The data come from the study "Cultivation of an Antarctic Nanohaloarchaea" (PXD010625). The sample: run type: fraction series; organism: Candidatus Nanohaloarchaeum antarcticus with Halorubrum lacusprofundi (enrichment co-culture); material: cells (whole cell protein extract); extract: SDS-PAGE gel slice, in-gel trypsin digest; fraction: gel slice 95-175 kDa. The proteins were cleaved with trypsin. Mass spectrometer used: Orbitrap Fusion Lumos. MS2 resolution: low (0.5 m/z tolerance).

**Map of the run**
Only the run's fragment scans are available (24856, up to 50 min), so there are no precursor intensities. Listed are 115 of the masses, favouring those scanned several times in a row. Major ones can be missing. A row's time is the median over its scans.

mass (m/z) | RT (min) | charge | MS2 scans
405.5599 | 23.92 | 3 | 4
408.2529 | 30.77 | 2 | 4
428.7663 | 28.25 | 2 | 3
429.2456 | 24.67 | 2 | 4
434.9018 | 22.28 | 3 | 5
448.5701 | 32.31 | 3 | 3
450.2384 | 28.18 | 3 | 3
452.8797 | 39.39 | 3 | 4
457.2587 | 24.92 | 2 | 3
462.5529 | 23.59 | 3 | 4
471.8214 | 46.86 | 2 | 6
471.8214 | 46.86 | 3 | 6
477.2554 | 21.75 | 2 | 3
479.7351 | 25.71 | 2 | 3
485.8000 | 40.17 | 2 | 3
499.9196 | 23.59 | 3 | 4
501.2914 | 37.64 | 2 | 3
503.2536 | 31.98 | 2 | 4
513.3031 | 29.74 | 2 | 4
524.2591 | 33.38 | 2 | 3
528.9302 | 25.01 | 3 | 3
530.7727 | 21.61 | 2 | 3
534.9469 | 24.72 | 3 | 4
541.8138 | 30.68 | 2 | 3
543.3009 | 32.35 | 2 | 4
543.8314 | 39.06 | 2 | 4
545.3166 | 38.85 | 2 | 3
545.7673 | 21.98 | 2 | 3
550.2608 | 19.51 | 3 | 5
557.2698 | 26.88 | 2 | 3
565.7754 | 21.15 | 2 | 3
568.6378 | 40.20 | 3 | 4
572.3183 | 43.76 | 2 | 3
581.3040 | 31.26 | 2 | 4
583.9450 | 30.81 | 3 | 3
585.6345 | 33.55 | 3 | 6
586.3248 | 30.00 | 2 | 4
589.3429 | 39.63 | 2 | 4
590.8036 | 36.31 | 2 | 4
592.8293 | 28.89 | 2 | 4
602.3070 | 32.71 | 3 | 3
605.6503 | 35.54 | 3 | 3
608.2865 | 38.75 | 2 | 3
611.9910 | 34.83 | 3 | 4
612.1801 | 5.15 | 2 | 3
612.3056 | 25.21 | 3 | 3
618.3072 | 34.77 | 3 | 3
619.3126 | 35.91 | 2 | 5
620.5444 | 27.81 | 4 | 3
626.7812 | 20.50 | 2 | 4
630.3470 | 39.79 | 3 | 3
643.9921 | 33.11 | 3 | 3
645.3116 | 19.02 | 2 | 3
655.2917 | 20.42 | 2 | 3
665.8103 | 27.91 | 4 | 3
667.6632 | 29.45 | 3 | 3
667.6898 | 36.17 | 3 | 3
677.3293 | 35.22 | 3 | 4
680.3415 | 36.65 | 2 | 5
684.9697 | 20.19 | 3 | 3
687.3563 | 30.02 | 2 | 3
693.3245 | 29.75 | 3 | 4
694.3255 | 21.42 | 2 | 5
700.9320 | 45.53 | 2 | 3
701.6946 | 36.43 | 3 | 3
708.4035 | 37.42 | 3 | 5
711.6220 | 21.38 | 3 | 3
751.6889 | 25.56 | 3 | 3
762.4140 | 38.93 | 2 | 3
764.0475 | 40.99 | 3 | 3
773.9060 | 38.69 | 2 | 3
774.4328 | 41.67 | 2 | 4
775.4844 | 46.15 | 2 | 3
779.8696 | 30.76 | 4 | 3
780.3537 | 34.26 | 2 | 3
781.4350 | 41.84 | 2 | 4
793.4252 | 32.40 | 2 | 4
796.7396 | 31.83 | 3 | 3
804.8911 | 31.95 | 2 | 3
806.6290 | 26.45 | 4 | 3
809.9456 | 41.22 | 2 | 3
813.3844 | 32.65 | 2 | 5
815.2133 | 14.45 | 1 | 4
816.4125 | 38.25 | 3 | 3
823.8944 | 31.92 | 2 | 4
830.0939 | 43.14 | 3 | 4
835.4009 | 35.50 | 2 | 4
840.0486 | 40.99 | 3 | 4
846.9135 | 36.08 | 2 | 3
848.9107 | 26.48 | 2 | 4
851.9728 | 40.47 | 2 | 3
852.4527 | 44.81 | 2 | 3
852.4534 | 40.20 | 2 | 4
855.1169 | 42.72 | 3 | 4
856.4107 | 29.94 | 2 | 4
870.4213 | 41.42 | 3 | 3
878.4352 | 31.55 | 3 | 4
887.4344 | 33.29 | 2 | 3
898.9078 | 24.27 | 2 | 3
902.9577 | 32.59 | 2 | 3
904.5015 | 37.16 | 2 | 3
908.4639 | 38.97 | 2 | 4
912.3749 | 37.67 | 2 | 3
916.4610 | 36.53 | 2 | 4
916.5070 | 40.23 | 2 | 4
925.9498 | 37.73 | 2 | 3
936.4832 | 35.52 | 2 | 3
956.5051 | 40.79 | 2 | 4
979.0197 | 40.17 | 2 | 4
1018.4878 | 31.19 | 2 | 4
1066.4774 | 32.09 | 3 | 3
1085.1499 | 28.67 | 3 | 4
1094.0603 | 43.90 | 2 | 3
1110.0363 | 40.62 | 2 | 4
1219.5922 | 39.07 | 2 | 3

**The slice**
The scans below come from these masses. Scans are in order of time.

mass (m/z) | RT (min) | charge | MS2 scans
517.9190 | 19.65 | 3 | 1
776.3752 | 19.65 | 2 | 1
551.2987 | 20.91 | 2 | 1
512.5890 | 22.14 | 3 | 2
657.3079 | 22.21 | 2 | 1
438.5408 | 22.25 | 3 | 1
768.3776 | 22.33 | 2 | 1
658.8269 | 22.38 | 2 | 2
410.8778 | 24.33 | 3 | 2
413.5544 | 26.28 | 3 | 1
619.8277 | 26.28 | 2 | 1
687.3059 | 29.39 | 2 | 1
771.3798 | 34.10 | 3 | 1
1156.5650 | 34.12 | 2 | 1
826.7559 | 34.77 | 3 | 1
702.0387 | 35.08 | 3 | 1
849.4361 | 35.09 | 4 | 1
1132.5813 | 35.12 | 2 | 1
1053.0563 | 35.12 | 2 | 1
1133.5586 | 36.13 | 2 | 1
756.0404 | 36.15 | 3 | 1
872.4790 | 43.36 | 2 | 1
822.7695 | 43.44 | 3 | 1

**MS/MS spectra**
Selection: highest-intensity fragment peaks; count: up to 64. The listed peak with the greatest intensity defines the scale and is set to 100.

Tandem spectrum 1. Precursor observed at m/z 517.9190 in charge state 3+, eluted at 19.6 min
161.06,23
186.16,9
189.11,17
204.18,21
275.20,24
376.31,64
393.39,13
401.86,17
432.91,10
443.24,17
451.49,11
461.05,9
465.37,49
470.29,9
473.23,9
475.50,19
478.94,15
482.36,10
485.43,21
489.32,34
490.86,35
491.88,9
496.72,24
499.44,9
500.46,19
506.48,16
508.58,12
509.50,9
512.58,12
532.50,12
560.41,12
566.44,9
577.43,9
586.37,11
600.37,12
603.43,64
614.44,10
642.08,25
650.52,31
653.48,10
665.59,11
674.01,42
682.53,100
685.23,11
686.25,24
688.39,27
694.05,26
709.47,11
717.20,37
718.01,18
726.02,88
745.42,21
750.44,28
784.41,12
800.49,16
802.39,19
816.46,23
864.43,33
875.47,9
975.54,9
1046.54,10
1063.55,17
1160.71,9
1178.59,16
Possible sequences:
- TSGKDAQNM(+15.99)NITAGK	confident, 99%
Explained peaks: 204.18 = y2, 275.20 = y3, 376.31 = y4, 603.43 = y6, 750.44 = y7, 864.43 = y8, 432.91 = y8 2+, 496.72 = y9 2+, 1178.59 = y11, 682.53 = y13 2+, 726.02 = y14 2+, 189.11 = b2, 560.41 = b6, 688.39 = b7, 802.39 = b8, 401.86 = b8 2+, 475.50 = b9 2+, 186.16 = y2-H2O, 586.37 = y6-NH3, 975.54 = y9-NH3, 784.41 = b8-H2O, 161.06 = a2, 489.32 = y5 or b5, 532.50 = y10 2+ or b10 2+, 1063.55 = y10 or b10

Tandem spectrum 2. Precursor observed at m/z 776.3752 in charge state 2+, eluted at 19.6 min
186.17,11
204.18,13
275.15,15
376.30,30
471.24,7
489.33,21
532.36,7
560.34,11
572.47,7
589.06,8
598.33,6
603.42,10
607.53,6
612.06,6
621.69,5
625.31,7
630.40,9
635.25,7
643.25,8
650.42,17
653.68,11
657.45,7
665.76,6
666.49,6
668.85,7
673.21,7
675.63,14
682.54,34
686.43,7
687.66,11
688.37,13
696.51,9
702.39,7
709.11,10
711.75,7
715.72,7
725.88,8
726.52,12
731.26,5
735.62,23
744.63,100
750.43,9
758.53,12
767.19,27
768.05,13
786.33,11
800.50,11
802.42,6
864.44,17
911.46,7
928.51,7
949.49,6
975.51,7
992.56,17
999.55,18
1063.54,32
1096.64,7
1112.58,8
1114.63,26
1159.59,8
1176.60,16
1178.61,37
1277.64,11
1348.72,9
The same neutral mass as scan 1, at another charge and at about the same time. Shared peaks include that scan's y3, y4, y6, y7, y8, y11, y13 2+ and y14 2+.
Possible sequences:
- TSGKDAQNM(+15.99)NITAGK	confident, 99%
Explained peaks: 204.18 = y2, 275.15 = y3, 376.30 = y4, 603.42 = y6, 750.43 = y7, 864.44 = y8, 992.56 = y9, 1063.54 = y10, 1178.61 = y11, 682.54 = y13 2+, 725.88 = y14 2+, 560.34 = b6, 688.37 = b7, 802.42 = b8, 949.49 = b9, 1176.60 = b11, 1277.64 = b12, 1348.72 = b13, 186.17 = y2-H2O, 975.51 = y9-NH3, 471.24 = b5-H2O, 1159.59 = b11-NH3, 489.33 = b5 or y5

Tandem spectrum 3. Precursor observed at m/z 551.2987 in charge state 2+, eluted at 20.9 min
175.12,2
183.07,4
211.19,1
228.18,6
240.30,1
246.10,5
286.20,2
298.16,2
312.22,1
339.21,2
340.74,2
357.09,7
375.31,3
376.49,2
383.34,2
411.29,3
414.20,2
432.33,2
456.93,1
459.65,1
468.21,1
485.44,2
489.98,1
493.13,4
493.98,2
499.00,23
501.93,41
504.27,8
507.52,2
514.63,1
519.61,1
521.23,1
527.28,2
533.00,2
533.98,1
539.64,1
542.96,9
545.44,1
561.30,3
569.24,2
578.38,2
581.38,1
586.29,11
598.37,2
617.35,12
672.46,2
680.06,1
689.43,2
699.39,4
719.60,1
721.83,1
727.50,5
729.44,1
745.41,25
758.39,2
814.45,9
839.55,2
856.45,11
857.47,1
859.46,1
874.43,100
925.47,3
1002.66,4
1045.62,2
Possible sequences:
- VKEQLEEAR	confident, 99%
Explained peaks: 175.12 = y1, 246.10 = y2, 375.31 = y3, 504.27 = y4, 617.35 = y5, 745.41 = y6, 874.43 = y7, 1002.66 = y8, 501.93 = y8 2+, 598.37 = b5, 727.50 = b6, 856.45 = b7, 699.39 = a6

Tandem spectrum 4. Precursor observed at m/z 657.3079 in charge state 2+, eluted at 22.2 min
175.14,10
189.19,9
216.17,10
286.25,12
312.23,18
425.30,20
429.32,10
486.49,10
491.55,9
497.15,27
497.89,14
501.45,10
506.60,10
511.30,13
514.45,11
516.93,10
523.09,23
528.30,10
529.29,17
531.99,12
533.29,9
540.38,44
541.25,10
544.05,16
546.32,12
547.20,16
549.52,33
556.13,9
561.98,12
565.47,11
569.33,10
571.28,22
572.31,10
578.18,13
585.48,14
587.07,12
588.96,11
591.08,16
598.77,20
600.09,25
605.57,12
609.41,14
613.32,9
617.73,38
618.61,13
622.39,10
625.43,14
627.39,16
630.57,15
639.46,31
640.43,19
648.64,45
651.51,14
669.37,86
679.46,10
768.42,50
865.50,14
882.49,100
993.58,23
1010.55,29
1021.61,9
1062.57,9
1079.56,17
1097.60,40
Possible sequences:
- DTSQNVEDIHR	confident, 99%
Explained peaks: 175.14 = y1, 312.23 = y2, 425.30 = y3, 540.38 = y4, 669.37 = y5, 768.42 = y6, 882.49 = y7, 1010.55 = y8, 1097.60 = y9, 549.52 = y9 2+, 546.32 = b5, 865.50 = y7-NH3, 1079.56 = y9-H2O, 528.30 = b5-H2O, 529.29 = b5-NH3, 627.39 = b6-H2O, 189.19 = a2, 648.64 = prec-H2O 2+, 541.25 = y4 isotope

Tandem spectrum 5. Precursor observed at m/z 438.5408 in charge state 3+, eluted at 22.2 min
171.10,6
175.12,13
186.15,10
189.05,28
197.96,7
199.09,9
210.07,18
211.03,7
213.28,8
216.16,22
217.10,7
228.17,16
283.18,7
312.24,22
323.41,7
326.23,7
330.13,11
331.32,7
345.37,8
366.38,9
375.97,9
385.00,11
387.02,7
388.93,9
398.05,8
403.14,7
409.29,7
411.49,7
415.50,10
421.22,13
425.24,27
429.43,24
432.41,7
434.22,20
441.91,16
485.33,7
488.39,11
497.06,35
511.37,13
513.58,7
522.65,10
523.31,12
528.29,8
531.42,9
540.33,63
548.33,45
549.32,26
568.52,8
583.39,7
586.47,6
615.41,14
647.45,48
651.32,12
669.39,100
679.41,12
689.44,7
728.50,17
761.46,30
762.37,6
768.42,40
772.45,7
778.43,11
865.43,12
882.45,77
The same neutral mass as scan 4, at another charge and at about the same time. The peaks in common include that scan's y1, y2, y3, y4, y5, y6 and y7.
Possible sequences:
- DTSQNVEDIHR	confident, 99%
Explained peaks: 175.12 = y1, 312.24 = y2, 425.24 = y3, 213.28 = y3 2+, 540.33 = y4, 669.39 = y5, 768.42 = y6, 385.00 = y6 2+, 882.45 = y7, 441.91 = y7 2+, 323.41 = b6 2+, 523.31 = y4-NH3, 651.32 = y5-H2O, 326.23 = y5-H2O 2+, 865.43 = y7-NH3, 199.09 = b2-H2O, 528.29 = b5-H2O, 189.05 = a2

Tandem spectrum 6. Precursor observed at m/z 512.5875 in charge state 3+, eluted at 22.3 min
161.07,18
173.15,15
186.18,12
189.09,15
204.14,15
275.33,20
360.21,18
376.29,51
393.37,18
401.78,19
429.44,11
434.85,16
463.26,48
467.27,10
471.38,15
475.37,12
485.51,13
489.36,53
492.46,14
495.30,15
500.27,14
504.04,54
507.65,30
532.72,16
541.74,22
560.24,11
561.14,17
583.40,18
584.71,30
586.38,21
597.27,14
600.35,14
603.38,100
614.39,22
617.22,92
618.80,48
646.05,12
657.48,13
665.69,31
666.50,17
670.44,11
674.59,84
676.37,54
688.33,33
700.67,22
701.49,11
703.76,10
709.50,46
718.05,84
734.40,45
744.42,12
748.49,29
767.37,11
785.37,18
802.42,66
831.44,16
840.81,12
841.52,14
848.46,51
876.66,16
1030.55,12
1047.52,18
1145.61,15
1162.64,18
Against scan 1, the neutral mass is about 15.99 Da lighter. Recurring here: that scan's b6, b7, b8, b8 2+, y2, y3, y4 and y6. Moved by the same mass, divided by the ion's charge: that scan's b9 2+ to 467.27, y7 to 734.40, y8 to 848.46, y11 to 1162.64, y13 2+ to 674.59.
Possible sequences:
- TSGKDAQNMNITAGK	confident, 99%
Explained peaks: 204.14 = y2, 275.33 = y3, 376.29 = y4, 489.36 = y5, 603.38 = y6, 734.40 = y7, 848.46 = y8, 1162.64 = y11, 646.05 = y12 2+, 674.59 = y13 2+, 718.05 = y14 2+, 189.09 = b2, 560.24 = b6, 688.33 = b7, 802.42 = b8, 401.78 = b8 2+, 467.27 = b9 2+, 186.18 = y2-H2O, 471.38 = y5-H2O, 586.38 = y6-NH3, 831.44 = y8-NH3, 1145.61 = y11-NH3, 161.07 = a2, 1047.52 = y10 or b10

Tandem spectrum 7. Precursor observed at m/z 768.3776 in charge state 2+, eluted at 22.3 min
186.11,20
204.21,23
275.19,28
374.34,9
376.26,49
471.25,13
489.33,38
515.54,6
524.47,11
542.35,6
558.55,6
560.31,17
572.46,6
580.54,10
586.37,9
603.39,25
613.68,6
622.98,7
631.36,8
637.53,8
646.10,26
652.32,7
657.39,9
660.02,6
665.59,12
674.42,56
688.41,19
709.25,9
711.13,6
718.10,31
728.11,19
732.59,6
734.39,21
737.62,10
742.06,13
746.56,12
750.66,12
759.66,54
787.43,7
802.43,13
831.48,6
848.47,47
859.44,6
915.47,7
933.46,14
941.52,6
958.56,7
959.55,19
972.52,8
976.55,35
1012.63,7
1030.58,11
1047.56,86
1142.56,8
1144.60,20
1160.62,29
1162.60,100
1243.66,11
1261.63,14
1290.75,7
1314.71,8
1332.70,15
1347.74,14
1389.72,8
The same neutral mass as scan 6, in a different charge state and at about the same time. Shared peaks include scan 6's y5, y6, y7, y8, y11, y12 2+, y13 2+ and y14 2+.
Possible sequences:
- TSGKDAQNMNITAGK	confident, 99%
Explained peaks: 204.21 = y2, 275.19 = y3, 376.26 = y4, 489.33 = y5, 603.39 = y6, 734.39 = y7, 848.47 = y8, 976.55 = y9, 1047.56 = y10, 1162.60 = y11, 1290.75 = y12, 646.10 = y12 2+, 1347.74 = y13, 674.42 = y13 2+, 718.10 = y14 2+, 374.34 = b4, 560.31 = b6, 688.41 = b7, 802.43 = b8, 933.46 = b9, 1160.62 = b11, 1261.63 = b12, 631.36 = b12 2+, 1332.70 = b13, 1389.72 = b14, 186.11 = y2-H2O, 586.37 = y6-NH3, 831.48 = y8-NH3, 958.56 = y9-H2O, 959.55 = y9-NH3, 1030.58 = y10-NH3, 1144.60 = y11-H2O, 665.59 = y13-H2O 2+, 471.25 = b5-H2O, 542.35 = b6-H2O, 915.47 = b9-H2O, 1142.56 = b11-H2O, 1243.66 = b12-H2O, 1314.71 = b13-H2O, 524.47 = y10 2+ or b10 2+, 759.66 = prec-H2O 2+

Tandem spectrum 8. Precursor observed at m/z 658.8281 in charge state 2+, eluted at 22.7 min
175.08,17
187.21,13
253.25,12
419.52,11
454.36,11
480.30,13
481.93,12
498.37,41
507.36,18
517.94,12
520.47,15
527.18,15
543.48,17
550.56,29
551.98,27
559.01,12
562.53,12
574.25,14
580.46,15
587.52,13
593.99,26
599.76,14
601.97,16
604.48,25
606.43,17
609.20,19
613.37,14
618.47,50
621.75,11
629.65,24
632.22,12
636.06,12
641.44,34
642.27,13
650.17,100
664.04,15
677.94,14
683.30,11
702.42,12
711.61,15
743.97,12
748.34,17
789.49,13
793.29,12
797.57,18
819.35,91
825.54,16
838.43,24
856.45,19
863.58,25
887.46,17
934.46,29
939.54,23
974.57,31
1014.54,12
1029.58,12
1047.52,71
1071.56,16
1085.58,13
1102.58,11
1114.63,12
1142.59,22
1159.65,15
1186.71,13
Possible sequences: no reliable match

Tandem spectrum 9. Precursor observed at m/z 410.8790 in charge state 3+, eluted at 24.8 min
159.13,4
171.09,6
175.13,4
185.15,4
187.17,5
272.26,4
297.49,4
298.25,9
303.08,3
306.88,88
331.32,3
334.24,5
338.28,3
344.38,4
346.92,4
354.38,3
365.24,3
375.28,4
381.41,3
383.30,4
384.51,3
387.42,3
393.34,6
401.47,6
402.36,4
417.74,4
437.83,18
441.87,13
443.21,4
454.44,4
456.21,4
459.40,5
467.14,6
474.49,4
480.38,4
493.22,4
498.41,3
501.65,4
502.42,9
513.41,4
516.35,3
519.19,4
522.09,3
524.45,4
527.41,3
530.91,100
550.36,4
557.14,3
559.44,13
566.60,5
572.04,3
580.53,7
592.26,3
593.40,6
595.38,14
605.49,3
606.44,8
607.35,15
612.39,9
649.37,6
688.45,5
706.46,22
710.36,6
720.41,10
Possible sequences:
- AVGEFDPSRPR	fairly confident, 95%
Explained peaks: 175.13 = y1, 272.26 = y2, 612.39 = y5, 306.88 = y5 2+, 437.83 = y7 2+, 502.42 = y8 2+, 530.91 = y9 2+, 171.09 = b2, 595.38 = y5-NH3

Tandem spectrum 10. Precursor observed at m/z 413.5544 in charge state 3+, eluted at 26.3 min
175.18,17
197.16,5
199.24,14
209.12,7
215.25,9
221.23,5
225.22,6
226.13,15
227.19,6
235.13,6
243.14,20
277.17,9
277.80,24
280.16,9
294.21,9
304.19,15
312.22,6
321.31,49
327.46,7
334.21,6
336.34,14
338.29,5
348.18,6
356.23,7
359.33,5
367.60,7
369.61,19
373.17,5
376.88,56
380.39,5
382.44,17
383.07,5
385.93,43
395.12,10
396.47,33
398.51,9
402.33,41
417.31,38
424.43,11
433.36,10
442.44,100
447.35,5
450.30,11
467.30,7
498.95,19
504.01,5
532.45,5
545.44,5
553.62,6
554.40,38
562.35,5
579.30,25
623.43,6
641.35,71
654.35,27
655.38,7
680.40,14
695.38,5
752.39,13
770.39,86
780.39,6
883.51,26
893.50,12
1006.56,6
Possible sequences:
- NQLLESHLER	confident, 99%
Explained peaks: 175.18 = y1, 304.19 = y2, 417.31 = y3, 554.40 = y4, 277.80 = y4 2+, 641.35 = y5, 321.31 = y5 2+, 770.39 = y6, 385.93 = y6 2+, 883.51 = y7, 442.44 = y7 2+, 498.95 = y8 2+, 243.14 = b2, 356.23 = b3, 312.22 = y5-H2O 2+, 752.39 = y6-H2O, 376.88 = y6-H2O 2+, 433.36 = y7-H2O 2+, 225.22 = b2-H2O, 226.13 = b2-NH3, 338.29 = b3-H2O, 334.21 = b6-H2O 2+

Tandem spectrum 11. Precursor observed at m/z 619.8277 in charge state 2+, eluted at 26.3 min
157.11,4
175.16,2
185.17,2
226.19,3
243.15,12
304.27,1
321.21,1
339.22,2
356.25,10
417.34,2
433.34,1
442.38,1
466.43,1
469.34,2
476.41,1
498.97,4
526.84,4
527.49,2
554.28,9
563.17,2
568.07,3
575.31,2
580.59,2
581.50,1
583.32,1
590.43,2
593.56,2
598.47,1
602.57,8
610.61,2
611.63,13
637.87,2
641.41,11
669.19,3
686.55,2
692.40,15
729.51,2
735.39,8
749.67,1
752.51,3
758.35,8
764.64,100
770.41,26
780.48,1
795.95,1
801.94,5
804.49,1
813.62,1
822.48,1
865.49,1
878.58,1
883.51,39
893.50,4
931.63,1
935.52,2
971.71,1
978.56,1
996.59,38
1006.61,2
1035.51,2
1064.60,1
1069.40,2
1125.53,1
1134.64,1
Same neutral mass as scan 10, in a different charge state and at about the same time. Shared peaks include scan 10's b2, b3, y4, y5, y6, y7 and y8 2+.
Possible sequences:
- NQLLESHLER	confident, 99%
Explained peaks: 554.28 = y4, 641.41 = y5, 770.41 = y6, 883.51 = y7, 996.59 = y8, 498.97 = y8 2+, 243.15 = b2, 356.25 = b3, 157.11 = y1-H2O, 752.51 = y6-H2O, 226.19 = b2-NH3, 339.22 = b3-NH3, 611.63 = prec-NH3 2+

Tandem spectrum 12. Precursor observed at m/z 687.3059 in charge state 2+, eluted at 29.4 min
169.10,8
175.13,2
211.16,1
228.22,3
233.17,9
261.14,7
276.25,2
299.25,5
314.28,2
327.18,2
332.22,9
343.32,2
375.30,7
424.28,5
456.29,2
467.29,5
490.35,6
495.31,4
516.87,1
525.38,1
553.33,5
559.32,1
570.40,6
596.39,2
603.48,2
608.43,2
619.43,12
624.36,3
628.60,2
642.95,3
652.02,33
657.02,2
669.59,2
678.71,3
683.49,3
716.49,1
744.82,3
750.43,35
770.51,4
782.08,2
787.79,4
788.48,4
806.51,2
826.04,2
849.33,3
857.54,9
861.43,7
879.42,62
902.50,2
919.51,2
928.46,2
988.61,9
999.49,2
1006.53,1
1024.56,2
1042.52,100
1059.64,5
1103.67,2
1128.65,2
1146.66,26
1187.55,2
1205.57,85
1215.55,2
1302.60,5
Possible sequences:
- APYYEMEDVTR	confident, 99%
Explained peaks: 175.13 = y1, 276.25 = y2, 375.30 = y3, 490.35 = y4, 619.43 = y5, 750.43 = y6, 879.42 = y7, 1042.52 = y8, 1205.57 = y9, 1302.60 = y10, 652.02 = y10 2+, 169.10 = b2, 332.22 = b3, 495.31 = b4, 624.36 = b5, 861.43 = y7-H2O, 1024.56 = y8-H2O, 1187.55 = y9-H2O, 642.95 = y10-H2O 2+, 467.29 = a4

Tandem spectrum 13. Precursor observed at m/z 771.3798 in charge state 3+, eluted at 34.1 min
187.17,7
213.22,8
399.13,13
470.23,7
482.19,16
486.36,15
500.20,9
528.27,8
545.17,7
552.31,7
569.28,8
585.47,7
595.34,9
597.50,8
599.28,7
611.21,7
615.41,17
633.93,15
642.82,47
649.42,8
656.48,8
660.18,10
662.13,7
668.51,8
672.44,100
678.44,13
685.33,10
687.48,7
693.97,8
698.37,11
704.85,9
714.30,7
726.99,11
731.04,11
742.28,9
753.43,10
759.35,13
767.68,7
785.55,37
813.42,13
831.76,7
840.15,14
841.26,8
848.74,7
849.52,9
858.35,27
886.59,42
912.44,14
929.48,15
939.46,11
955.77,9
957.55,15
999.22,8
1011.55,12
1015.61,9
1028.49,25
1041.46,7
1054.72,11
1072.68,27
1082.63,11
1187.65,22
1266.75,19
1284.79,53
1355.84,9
Possible sequences:
- VVDENGEDVAPDGETIGEIVVR	confident, 99%
Explained peaks: 187.17 = y3 2+, 486.36 = y4, 615.41 = y5, 672.44 = y6, 785.55 = y7, 886.59 = y8, 1015.61 = y9, 1072.68 = y10, 1187.65 = y11, 1284.79 = y12, 642.82 = y12 2+, 1355.84 = y13, 678.44 = y13 2+, 858.35 = b8, 957.55 = b9, 1028.49 = b10, 649.42 = b13 2+, 714.30 = b14 2+, 849.52 = b17 2+, 597.50 = y5-H2O, 1054.72 = y10-H2O, 585.47 = y11-H2O 2+, 1266.75 = y12-H2O, 633.93 = y12-H2O 2+, 939.46 = b9-H2O, 704.85 = b14-H2O 2+, 929.48 = a9

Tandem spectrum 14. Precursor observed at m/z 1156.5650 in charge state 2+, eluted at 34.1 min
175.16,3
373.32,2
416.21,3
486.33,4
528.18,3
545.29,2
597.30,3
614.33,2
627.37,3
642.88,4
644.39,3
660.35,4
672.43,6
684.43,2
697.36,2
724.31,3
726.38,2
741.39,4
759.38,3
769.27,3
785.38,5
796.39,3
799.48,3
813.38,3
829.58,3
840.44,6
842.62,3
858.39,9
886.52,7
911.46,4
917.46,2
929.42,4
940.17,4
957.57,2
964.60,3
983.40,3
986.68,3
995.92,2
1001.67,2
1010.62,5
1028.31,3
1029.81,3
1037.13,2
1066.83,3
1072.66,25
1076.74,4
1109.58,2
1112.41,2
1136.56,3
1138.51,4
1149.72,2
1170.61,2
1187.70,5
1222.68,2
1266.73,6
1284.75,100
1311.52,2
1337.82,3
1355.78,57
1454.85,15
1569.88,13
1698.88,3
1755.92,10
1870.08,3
Same neutral mass as scan 13, in a different charge state and at about the same time. The peaks in common include scan 13's y4, y6, y8, y10, y11, y12, y12 2+ and y13.
Possible sequences:
- VVDENGEDVAPDGETIGEIVVR	confident, 99%
Explained peaks: 175.16 = y1, 373.32 = y3, 486.33 = y4, 672.43 = y6, 886.52 = y8, 1072.66 = y10, 1187.70 = y11, 1284.75 = y12, 642.88 = y12 2+, 1355.78 = y13, 1454.85 = y14, 1569.88 = y15, 1698.88 = y16, 1755.92 = y17, 1870.08 = y18, 614.33 = b6, 858.39 = b8, 957.57 = b9, 1170.61 = y11-NH3, 1266.73 = y12-H2O, 1337.82 = y13-H2O, 597.30 = b6-NH3, 726.38 = b7-NH3, 840.44 = b8-H2O, 1010.62 = b10-H2O, 1222.68 = b12-H2O, 929.42 = a9

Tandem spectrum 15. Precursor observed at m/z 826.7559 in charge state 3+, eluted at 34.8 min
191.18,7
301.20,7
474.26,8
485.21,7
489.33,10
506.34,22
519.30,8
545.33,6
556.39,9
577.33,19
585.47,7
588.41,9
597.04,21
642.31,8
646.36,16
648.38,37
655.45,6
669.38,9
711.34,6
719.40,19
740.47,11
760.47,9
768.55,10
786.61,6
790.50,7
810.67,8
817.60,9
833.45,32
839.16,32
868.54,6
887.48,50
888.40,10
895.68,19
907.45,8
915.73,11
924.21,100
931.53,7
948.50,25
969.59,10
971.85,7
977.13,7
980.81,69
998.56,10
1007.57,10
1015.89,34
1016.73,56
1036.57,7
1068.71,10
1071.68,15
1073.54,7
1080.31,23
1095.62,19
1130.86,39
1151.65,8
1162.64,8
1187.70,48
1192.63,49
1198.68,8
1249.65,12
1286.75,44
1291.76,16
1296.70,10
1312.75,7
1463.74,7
Possible sequences:
- AFTQALGIGRGDVPFDNAAAPYAR	confident, 99%
Explained peaks: 506.34 = y4, 577.33 = y5, 648.38 = y6, 719.40 = y7, 833.45 = y8, 948.50 = y9, 1095.62 = y10, 1192.63 = y11, 597.04 = y11 2+, 1291.76 = y12, 646.36 = y12 2+, 1463.74 = y14, 810.67 = y15 2+, 839.16 = y16 2+, 895.68 = y17 2+, 924.21 = y18 2+, 980.81 = y19 2+, 1015.89 = y20 2+, 1080.31 = y21 2+, 1130.86 = y22 2+, 519.30 = b5, 1187.70 = b12, 1286.75 = b13, 489.33 = y4-NH3, 931.53 = y9-NH3, 998.56 = b10-NH3, 585.47 = b12-H2O 2+, 191.18 = a2

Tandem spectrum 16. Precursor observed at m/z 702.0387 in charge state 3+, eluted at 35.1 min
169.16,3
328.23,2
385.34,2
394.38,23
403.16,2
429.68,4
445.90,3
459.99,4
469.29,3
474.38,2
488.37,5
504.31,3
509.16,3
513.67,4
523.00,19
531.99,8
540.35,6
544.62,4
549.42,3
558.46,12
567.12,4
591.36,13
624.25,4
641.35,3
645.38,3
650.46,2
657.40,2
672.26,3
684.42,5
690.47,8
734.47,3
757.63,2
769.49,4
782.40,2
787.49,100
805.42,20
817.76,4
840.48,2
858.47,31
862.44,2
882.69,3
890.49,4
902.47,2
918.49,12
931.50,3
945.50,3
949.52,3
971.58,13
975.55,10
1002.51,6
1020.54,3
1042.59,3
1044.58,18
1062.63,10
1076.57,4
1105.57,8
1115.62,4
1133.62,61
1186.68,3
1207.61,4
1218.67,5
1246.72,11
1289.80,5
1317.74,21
Possible sequences:
- DIDRFSAIGSALAPVSNAATK	confident, 99%
Explained peaks: 504.31 = y5, 591.36 = y6, 690.47 = y7, 787.49 = y8, 858.47 = y9, 971.58 = y10, 1042.59 = y11, 1186.68 = y13, 734.47 = b6, 805.42 = b7, 918.49 = b8, 975.55 = b9, 488.37 = b9 2+, 1062.63 = b10, 531.99 = b10 2+, 1133.62 = b11, 1246.72 = b12, 1317.74 = b13, 757.63 = b15 2+, 769.49 = y8-H2O, 840.48 = y9-H2O, 1044.58 = b10-H2O, 523.00 = b10-H2O 2+, 1115.62 = b11-H2O, 558.46 = b11-H2O 2+, 890.49 = a8, 394.38 = y8 2+ or b7-H2O 2+

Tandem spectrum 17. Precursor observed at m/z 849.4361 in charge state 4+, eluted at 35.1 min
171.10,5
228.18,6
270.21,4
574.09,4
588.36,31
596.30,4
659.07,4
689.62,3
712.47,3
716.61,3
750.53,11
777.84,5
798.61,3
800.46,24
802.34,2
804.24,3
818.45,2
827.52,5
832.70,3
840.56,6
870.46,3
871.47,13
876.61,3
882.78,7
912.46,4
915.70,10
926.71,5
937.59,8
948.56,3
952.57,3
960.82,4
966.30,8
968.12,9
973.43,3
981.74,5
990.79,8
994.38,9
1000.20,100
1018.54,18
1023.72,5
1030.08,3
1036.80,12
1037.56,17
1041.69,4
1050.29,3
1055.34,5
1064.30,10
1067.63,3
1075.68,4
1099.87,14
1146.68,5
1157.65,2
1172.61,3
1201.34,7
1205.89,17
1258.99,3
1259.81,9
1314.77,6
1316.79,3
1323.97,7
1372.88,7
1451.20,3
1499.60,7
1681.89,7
Possible sequences:
- AVVQPGVVQDQLDDRLTEDGLKFAPDPASSAR	confident, 99%
Explained peaks: 588.36 = y6, 800.46 = y8, 871.47 = y9, 1018.54 = y10, 1146.68 = y11, 1259.81 = y12, 1316.79 = y13, 659.07 = y13 2+, 716.61 = y14 2+, 966.30 = y18 2+, 1023.72 = y19 2+, 1372.88 = y25 2+, 915.70 = y25 3+, 1499.60 = y28 2+, 1000.20 = y28 3+, 171.10 = b2, 270.21 = b3, 750.53 = b8, 228.18 = y2-H2O, 1036.80 = y29-H2O 3+

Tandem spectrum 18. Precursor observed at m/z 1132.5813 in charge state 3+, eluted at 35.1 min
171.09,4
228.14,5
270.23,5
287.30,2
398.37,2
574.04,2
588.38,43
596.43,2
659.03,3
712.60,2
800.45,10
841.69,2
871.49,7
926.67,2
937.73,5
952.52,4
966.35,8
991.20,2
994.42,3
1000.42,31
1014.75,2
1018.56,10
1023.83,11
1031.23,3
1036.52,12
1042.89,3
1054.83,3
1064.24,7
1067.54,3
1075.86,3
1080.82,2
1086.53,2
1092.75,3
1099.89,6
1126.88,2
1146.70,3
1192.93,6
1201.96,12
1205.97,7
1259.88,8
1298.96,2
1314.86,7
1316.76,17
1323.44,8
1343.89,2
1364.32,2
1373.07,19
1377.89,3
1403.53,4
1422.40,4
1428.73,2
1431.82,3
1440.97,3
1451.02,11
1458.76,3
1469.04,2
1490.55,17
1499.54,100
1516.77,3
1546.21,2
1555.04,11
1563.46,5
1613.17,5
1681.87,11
Possible sequences:
- AVVQPGVVQDQLDDRLTEDGLKFAPDPASSAR as its M+1 isotope	fairly confident, 95%
Explained peaks: 588.38 = y6, 800.45 = y8, 871.49 = y9, 1018.56 = y10, 1146.70 = y11, 574.04 = y11 2+, 1316.76 = y13, 659.03 = y13 2+, 1431.82 = y14, 966.35 = y18 2+, 1023.83 = y19 2+, 1201.96 = y22 2+, 1323.44 = y24 2+, 1373.07 = y25 2+, 1422.40 = y26 2+, 1451.02 = y27 2+, 1499.54 = y28 2+, 1563.46 = y29 2+, 1613.17 = y30 2+, 171.09 = b2, 270.23 = b3, 398.37 = b4, 228.14 = y2-H2O, 1490.55 = y28-H2O 2+, 1555.04 = y29-NH3 2+, 1036.52 = y29-H2O 3+

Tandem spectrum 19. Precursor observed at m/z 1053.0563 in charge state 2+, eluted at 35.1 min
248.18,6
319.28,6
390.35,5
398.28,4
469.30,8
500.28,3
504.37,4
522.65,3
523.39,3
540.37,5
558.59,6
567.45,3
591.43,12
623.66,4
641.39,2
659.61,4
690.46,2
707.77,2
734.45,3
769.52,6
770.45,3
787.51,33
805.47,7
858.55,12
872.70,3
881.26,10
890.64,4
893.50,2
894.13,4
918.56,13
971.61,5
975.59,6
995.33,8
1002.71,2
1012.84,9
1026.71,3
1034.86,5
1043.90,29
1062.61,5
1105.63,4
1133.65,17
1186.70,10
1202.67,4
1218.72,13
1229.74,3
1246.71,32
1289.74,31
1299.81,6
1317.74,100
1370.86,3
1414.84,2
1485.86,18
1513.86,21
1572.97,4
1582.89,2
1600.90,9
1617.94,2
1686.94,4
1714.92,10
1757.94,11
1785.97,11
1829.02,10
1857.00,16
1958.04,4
Possible sequences:
- DIDRFSAIGSALAPVSNAATK as its M+1 isotope	confident, 99%
Explained peaks: 248.18 = y2, 319.28 = y3, 390.35 = y4, 504.37 = y5, 591.43 = y6, 690.46 = y7, 787.51 = y8, 858.55 = y9, 971.61 = y10, 1186.70 = y13, 1370.86 = y15, 881.26 = y18 2+, 995.33 = y20 2+, 500.28 = b4, 734.45 = b6, 805.47 = b7, 918.56 = b8, 975.59 = b9, 1062.61 = b10, 1133.65 = b11, 567.45 = b11 2+, 1246.71 = b12, 1317.74 = b13, 1414.84 = b14, 1513.86 = b15, 1600.90 = b16, 1714.92 = b17, 1785.97 = b18, 893.50 = b18 2+, 1857.00 = b19, 1958.04 = b20, 769.52 = y8-H2O, 641.39 = y14-H2O 2+, 1229.74 = b12-NH3, 1582.89 = b16-H2O, 890.64 = a8, 1105.63 = a11, 1218.72 = a12, 1289.74 = a13, 1485.86 = a15, 1572.97 = a16, 1686.94 = a17, 1757.94 = a18, 1829.02 = a19, 1043.90 = prec-H2O 2+

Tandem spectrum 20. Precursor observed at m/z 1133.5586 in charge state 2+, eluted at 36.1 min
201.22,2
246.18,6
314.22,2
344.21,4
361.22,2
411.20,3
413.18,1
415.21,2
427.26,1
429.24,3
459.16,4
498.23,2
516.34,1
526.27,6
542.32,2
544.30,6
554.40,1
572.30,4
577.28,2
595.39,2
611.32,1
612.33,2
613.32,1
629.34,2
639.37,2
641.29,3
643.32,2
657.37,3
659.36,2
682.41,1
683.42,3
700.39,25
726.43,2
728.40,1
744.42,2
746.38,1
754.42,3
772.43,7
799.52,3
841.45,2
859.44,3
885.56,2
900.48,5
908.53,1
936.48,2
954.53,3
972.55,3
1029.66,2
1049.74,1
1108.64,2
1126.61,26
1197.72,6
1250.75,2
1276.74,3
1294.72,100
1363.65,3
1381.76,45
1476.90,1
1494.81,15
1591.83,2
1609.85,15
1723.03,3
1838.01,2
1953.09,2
Possible sequences:
- EAIDDLDLSPAPETVPLEDAR	confident, 99%
Explained peaks: 246.18 = y2, 361.22 = y3, 700.39 = y6, 799.52 = y7, 900.48 = y8, 1029.66 = y9, 1126.61 = y10, 1197.72 = y11, 1294.72 = y12, 1381.76 = y13, 1494.81 = y14, 1609.85 = y15, 1723.03 = y16, 314.22 = b3, 429.24 = b4, 544.30 = b5, 657.37 = b6, 772.43 = b7, 972.55 = b9, 344.21 = y3-NH3, 683.42 = y6-NH3, 1108.64 = y10-H2O, 1276.74 = y12-H2O, 1363.65 = y13-H2O, 1591.83 = y15-H2O, 411.20 = b4-H2O, 526.27 = b5-H2O, 639.37 = b6-H2O, 754.42 = b7-H2O, 954.53 = b9-H2O

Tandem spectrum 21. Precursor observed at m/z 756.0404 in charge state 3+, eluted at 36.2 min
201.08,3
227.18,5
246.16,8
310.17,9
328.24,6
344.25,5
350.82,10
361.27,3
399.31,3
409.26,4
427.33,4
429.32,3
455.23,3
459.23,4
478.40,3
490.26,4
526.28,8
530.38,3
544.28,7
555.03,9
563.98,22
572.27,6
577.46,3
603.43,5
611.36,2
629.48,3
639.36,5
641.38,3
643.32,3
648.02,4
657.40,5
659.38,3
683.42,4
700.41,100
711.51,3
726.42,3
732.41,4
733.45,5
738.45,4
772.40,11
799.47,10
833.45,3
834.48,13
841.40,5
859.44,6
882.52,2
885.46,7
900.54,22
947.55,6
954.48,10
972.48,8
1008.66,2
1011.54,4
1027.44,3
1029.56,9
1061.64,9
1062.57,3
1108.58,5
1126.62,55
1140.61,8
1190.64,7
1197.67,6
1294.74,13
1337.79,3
The same neutral mass as scan 20, in a different charge state and at about the same time. The peaks in common include scan 20's y3, y6, y7, y8, y9, y10, y11 and y12.
Possible sequences:
- EAIDDLDLSPAPETVPLEDAR	confident, 99%
Explained peaks: 246.16 = y2, 361.27 = y3, 490.26 = y4, 603.43 = y5, 700.41 = y6, 350.82 = y6 2+, 799.47 = y7, 900.54 = y8, 1029.56 = y9, 1126.62 = y10, 563.98 = y10 2+, 1197.67 = y11, 1294.74 = y12, 648.02 = y12 2+, 201.08 = b2, 429.32 = b4, 544.28 = b5, 657.40 = b6, 772.40 = b7, 885.46 = b8, 972.48 = b9, 1140.61 = b11, 344.25 = y3-NH3, 683.42 = y6-NH3, 882.52 = y8-H2O, 1108.58 = y10-H2O, 555.03 = y10-H2O 2+, 954.48 = b9-H2O, 526.28 = b5-H2O or b10-H2O 2+

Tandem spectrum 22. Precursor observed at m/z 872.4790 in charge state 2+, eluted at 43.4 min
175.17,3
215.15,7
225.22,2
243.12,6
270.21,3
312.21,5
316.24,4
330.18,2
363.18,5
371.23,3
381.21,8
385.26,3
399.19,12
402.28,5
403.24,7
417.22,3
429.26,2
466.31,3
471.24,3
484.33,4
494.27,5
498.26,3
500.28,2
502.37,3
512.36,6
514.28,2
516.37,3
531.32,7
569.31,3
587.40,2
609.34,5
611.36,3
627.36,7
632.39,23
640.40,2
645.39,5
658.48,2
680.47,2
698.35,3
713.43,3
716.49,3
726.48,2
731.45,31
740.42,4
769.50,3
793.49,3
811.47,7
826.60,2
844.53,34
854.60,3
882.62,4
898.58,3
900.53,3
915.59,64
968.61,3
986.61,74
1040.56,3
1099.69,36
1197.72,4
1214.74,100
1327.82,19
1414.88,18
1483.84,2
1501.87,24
Possible sequences:
- ELSSIDLAALVTELNR	confident, 99%
Explained peaks: 175.17 = y1, 402.28 = y3, 531.32 = y4, 632.39 = y5, 731.45 = y6, 844.53 = y7, 915.59 = y8, 986.61 = y9, 1099.69 = y10, 1214.74 = y11, 1327.82 = y12, 1414.88 = y13, 1501.87 = y14, 243.12 = b2, 330.18 = b3, 417.22 = b4, 645.39 = b6, 900.53 = b9, 385.26 = y3-NH3, 514.28 = y4-NH3, 713.43 = y6-H2O, 826.60 = y7-H2O, 898.58 = y8-NH3, 968.61 = y9-H2O, 1197.72 = y11-NH3, 1483.84 = y14-H2O, 225.22 = b2-H2O, 312.21 = b3-H2O, 399.19 = b4-H2O, 512.36 = b5-H2O, 627.36 = b6-H2O, 740.42 = b7-H2O, 811.47 = b8-H2O, 882.62 = b9-H2O, 215.15 = a2, 502.37 = a5

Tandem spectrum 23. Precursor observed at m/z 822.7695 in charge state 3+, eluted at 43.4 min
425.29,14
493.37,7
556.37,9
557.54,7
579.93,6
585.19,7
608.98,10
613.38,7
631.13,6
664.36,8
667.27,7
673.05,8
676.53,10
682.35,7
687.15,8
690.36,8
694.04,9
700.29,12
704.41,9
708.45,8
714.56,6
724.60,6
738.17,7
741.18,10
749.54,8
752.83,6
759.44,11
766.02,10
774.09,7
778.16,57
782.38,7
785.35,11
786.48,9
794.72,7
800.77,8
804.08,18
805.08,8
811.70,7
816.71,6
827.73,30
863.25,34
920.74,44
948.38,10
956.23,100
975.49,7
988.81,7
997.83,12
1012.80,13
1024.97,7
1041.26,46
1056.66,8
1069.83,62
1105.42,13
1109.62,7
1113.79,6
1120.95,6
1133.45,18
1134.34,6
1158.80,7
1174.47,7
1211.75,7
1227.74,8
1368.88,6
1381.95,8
Possible sequences:
- EAGAGGLADAVGVAVDDLAAAELVRR	confident, 99%
Explained peaks: 1113.79 = y10, 664.36 = y12 2+, 700.29 = y13 2+, 749.54 = y14 2+, 778.16 = y15 2+, 827.73 = y16 2+, 863.25 = y17 2+, 920.74 = y18 2+, 956.23 = y19 2+, 1012.80 = y20 2+, 1041.26 = y21 2+, 1069.83 = y22 2+, 1105.42 = y23 2+, 1133.45 = y24 2+, 556.37 = b7, 425.29 = b6-H2O, 782.38 = b18-H2O 2+, 785.35 = a10

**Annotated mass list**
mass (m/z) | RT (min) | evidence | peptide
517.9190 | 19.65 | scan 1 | TSGKDAQNM(+15.99)NITAGK
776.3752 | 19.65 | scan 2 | TSGKDAQNM(+15.99)NITAGK
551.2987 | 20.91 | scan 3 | VKEQLEEAR
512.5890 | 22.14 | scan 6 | TSGKDAQNMNITAGK
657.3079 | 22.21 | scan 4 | DTSQNVEDIHR
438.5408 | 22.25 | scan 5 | DTSQNVEDIHR
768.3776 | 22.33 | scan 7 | TSGKDAQNMNITAGK
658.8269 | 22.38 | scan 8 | unknown
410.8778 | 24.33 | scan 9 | AVGEFDPSRPR
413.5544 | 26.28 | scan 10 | NQLLESHLER
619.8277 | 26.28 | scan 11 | NQLLESHLER
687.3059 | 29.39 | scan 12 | APYYEMEDVTR
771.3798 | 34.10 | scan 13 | VVDENGEDVAPDGETIGEIVVR
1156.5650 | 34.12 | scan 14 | VVDENGEDVAPDGETIGEIVVR
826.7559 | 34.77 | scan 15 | AFTQALGIGRGDVPFDNAAAPYAR
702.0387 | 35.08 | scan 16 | DIDRFSAIGSALAPVSNAATK
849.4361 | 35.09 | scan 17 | AVVQPGVVQDQLDDRLTEDGLKFAPDPASSAR
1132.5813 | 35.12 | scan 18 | AVVQPGVVQDQLDDRLTEDGLKFAPDPASSAR as its M+1 isotope
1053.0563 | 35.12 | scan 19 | DIDRFSAIGSALAPVSNAATK as its M+1 isotope
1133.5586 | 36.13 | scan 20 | EAIDDLDLSPAPETVPLEDAR
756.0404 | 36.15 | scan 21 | EAIDDLDLSPAPETVPLEDAR
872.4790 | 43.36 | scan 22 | ELSSIDLAALVTELNR
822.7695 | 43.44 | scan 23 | EAGAGGLADAVGVAVDDLAAAELVRR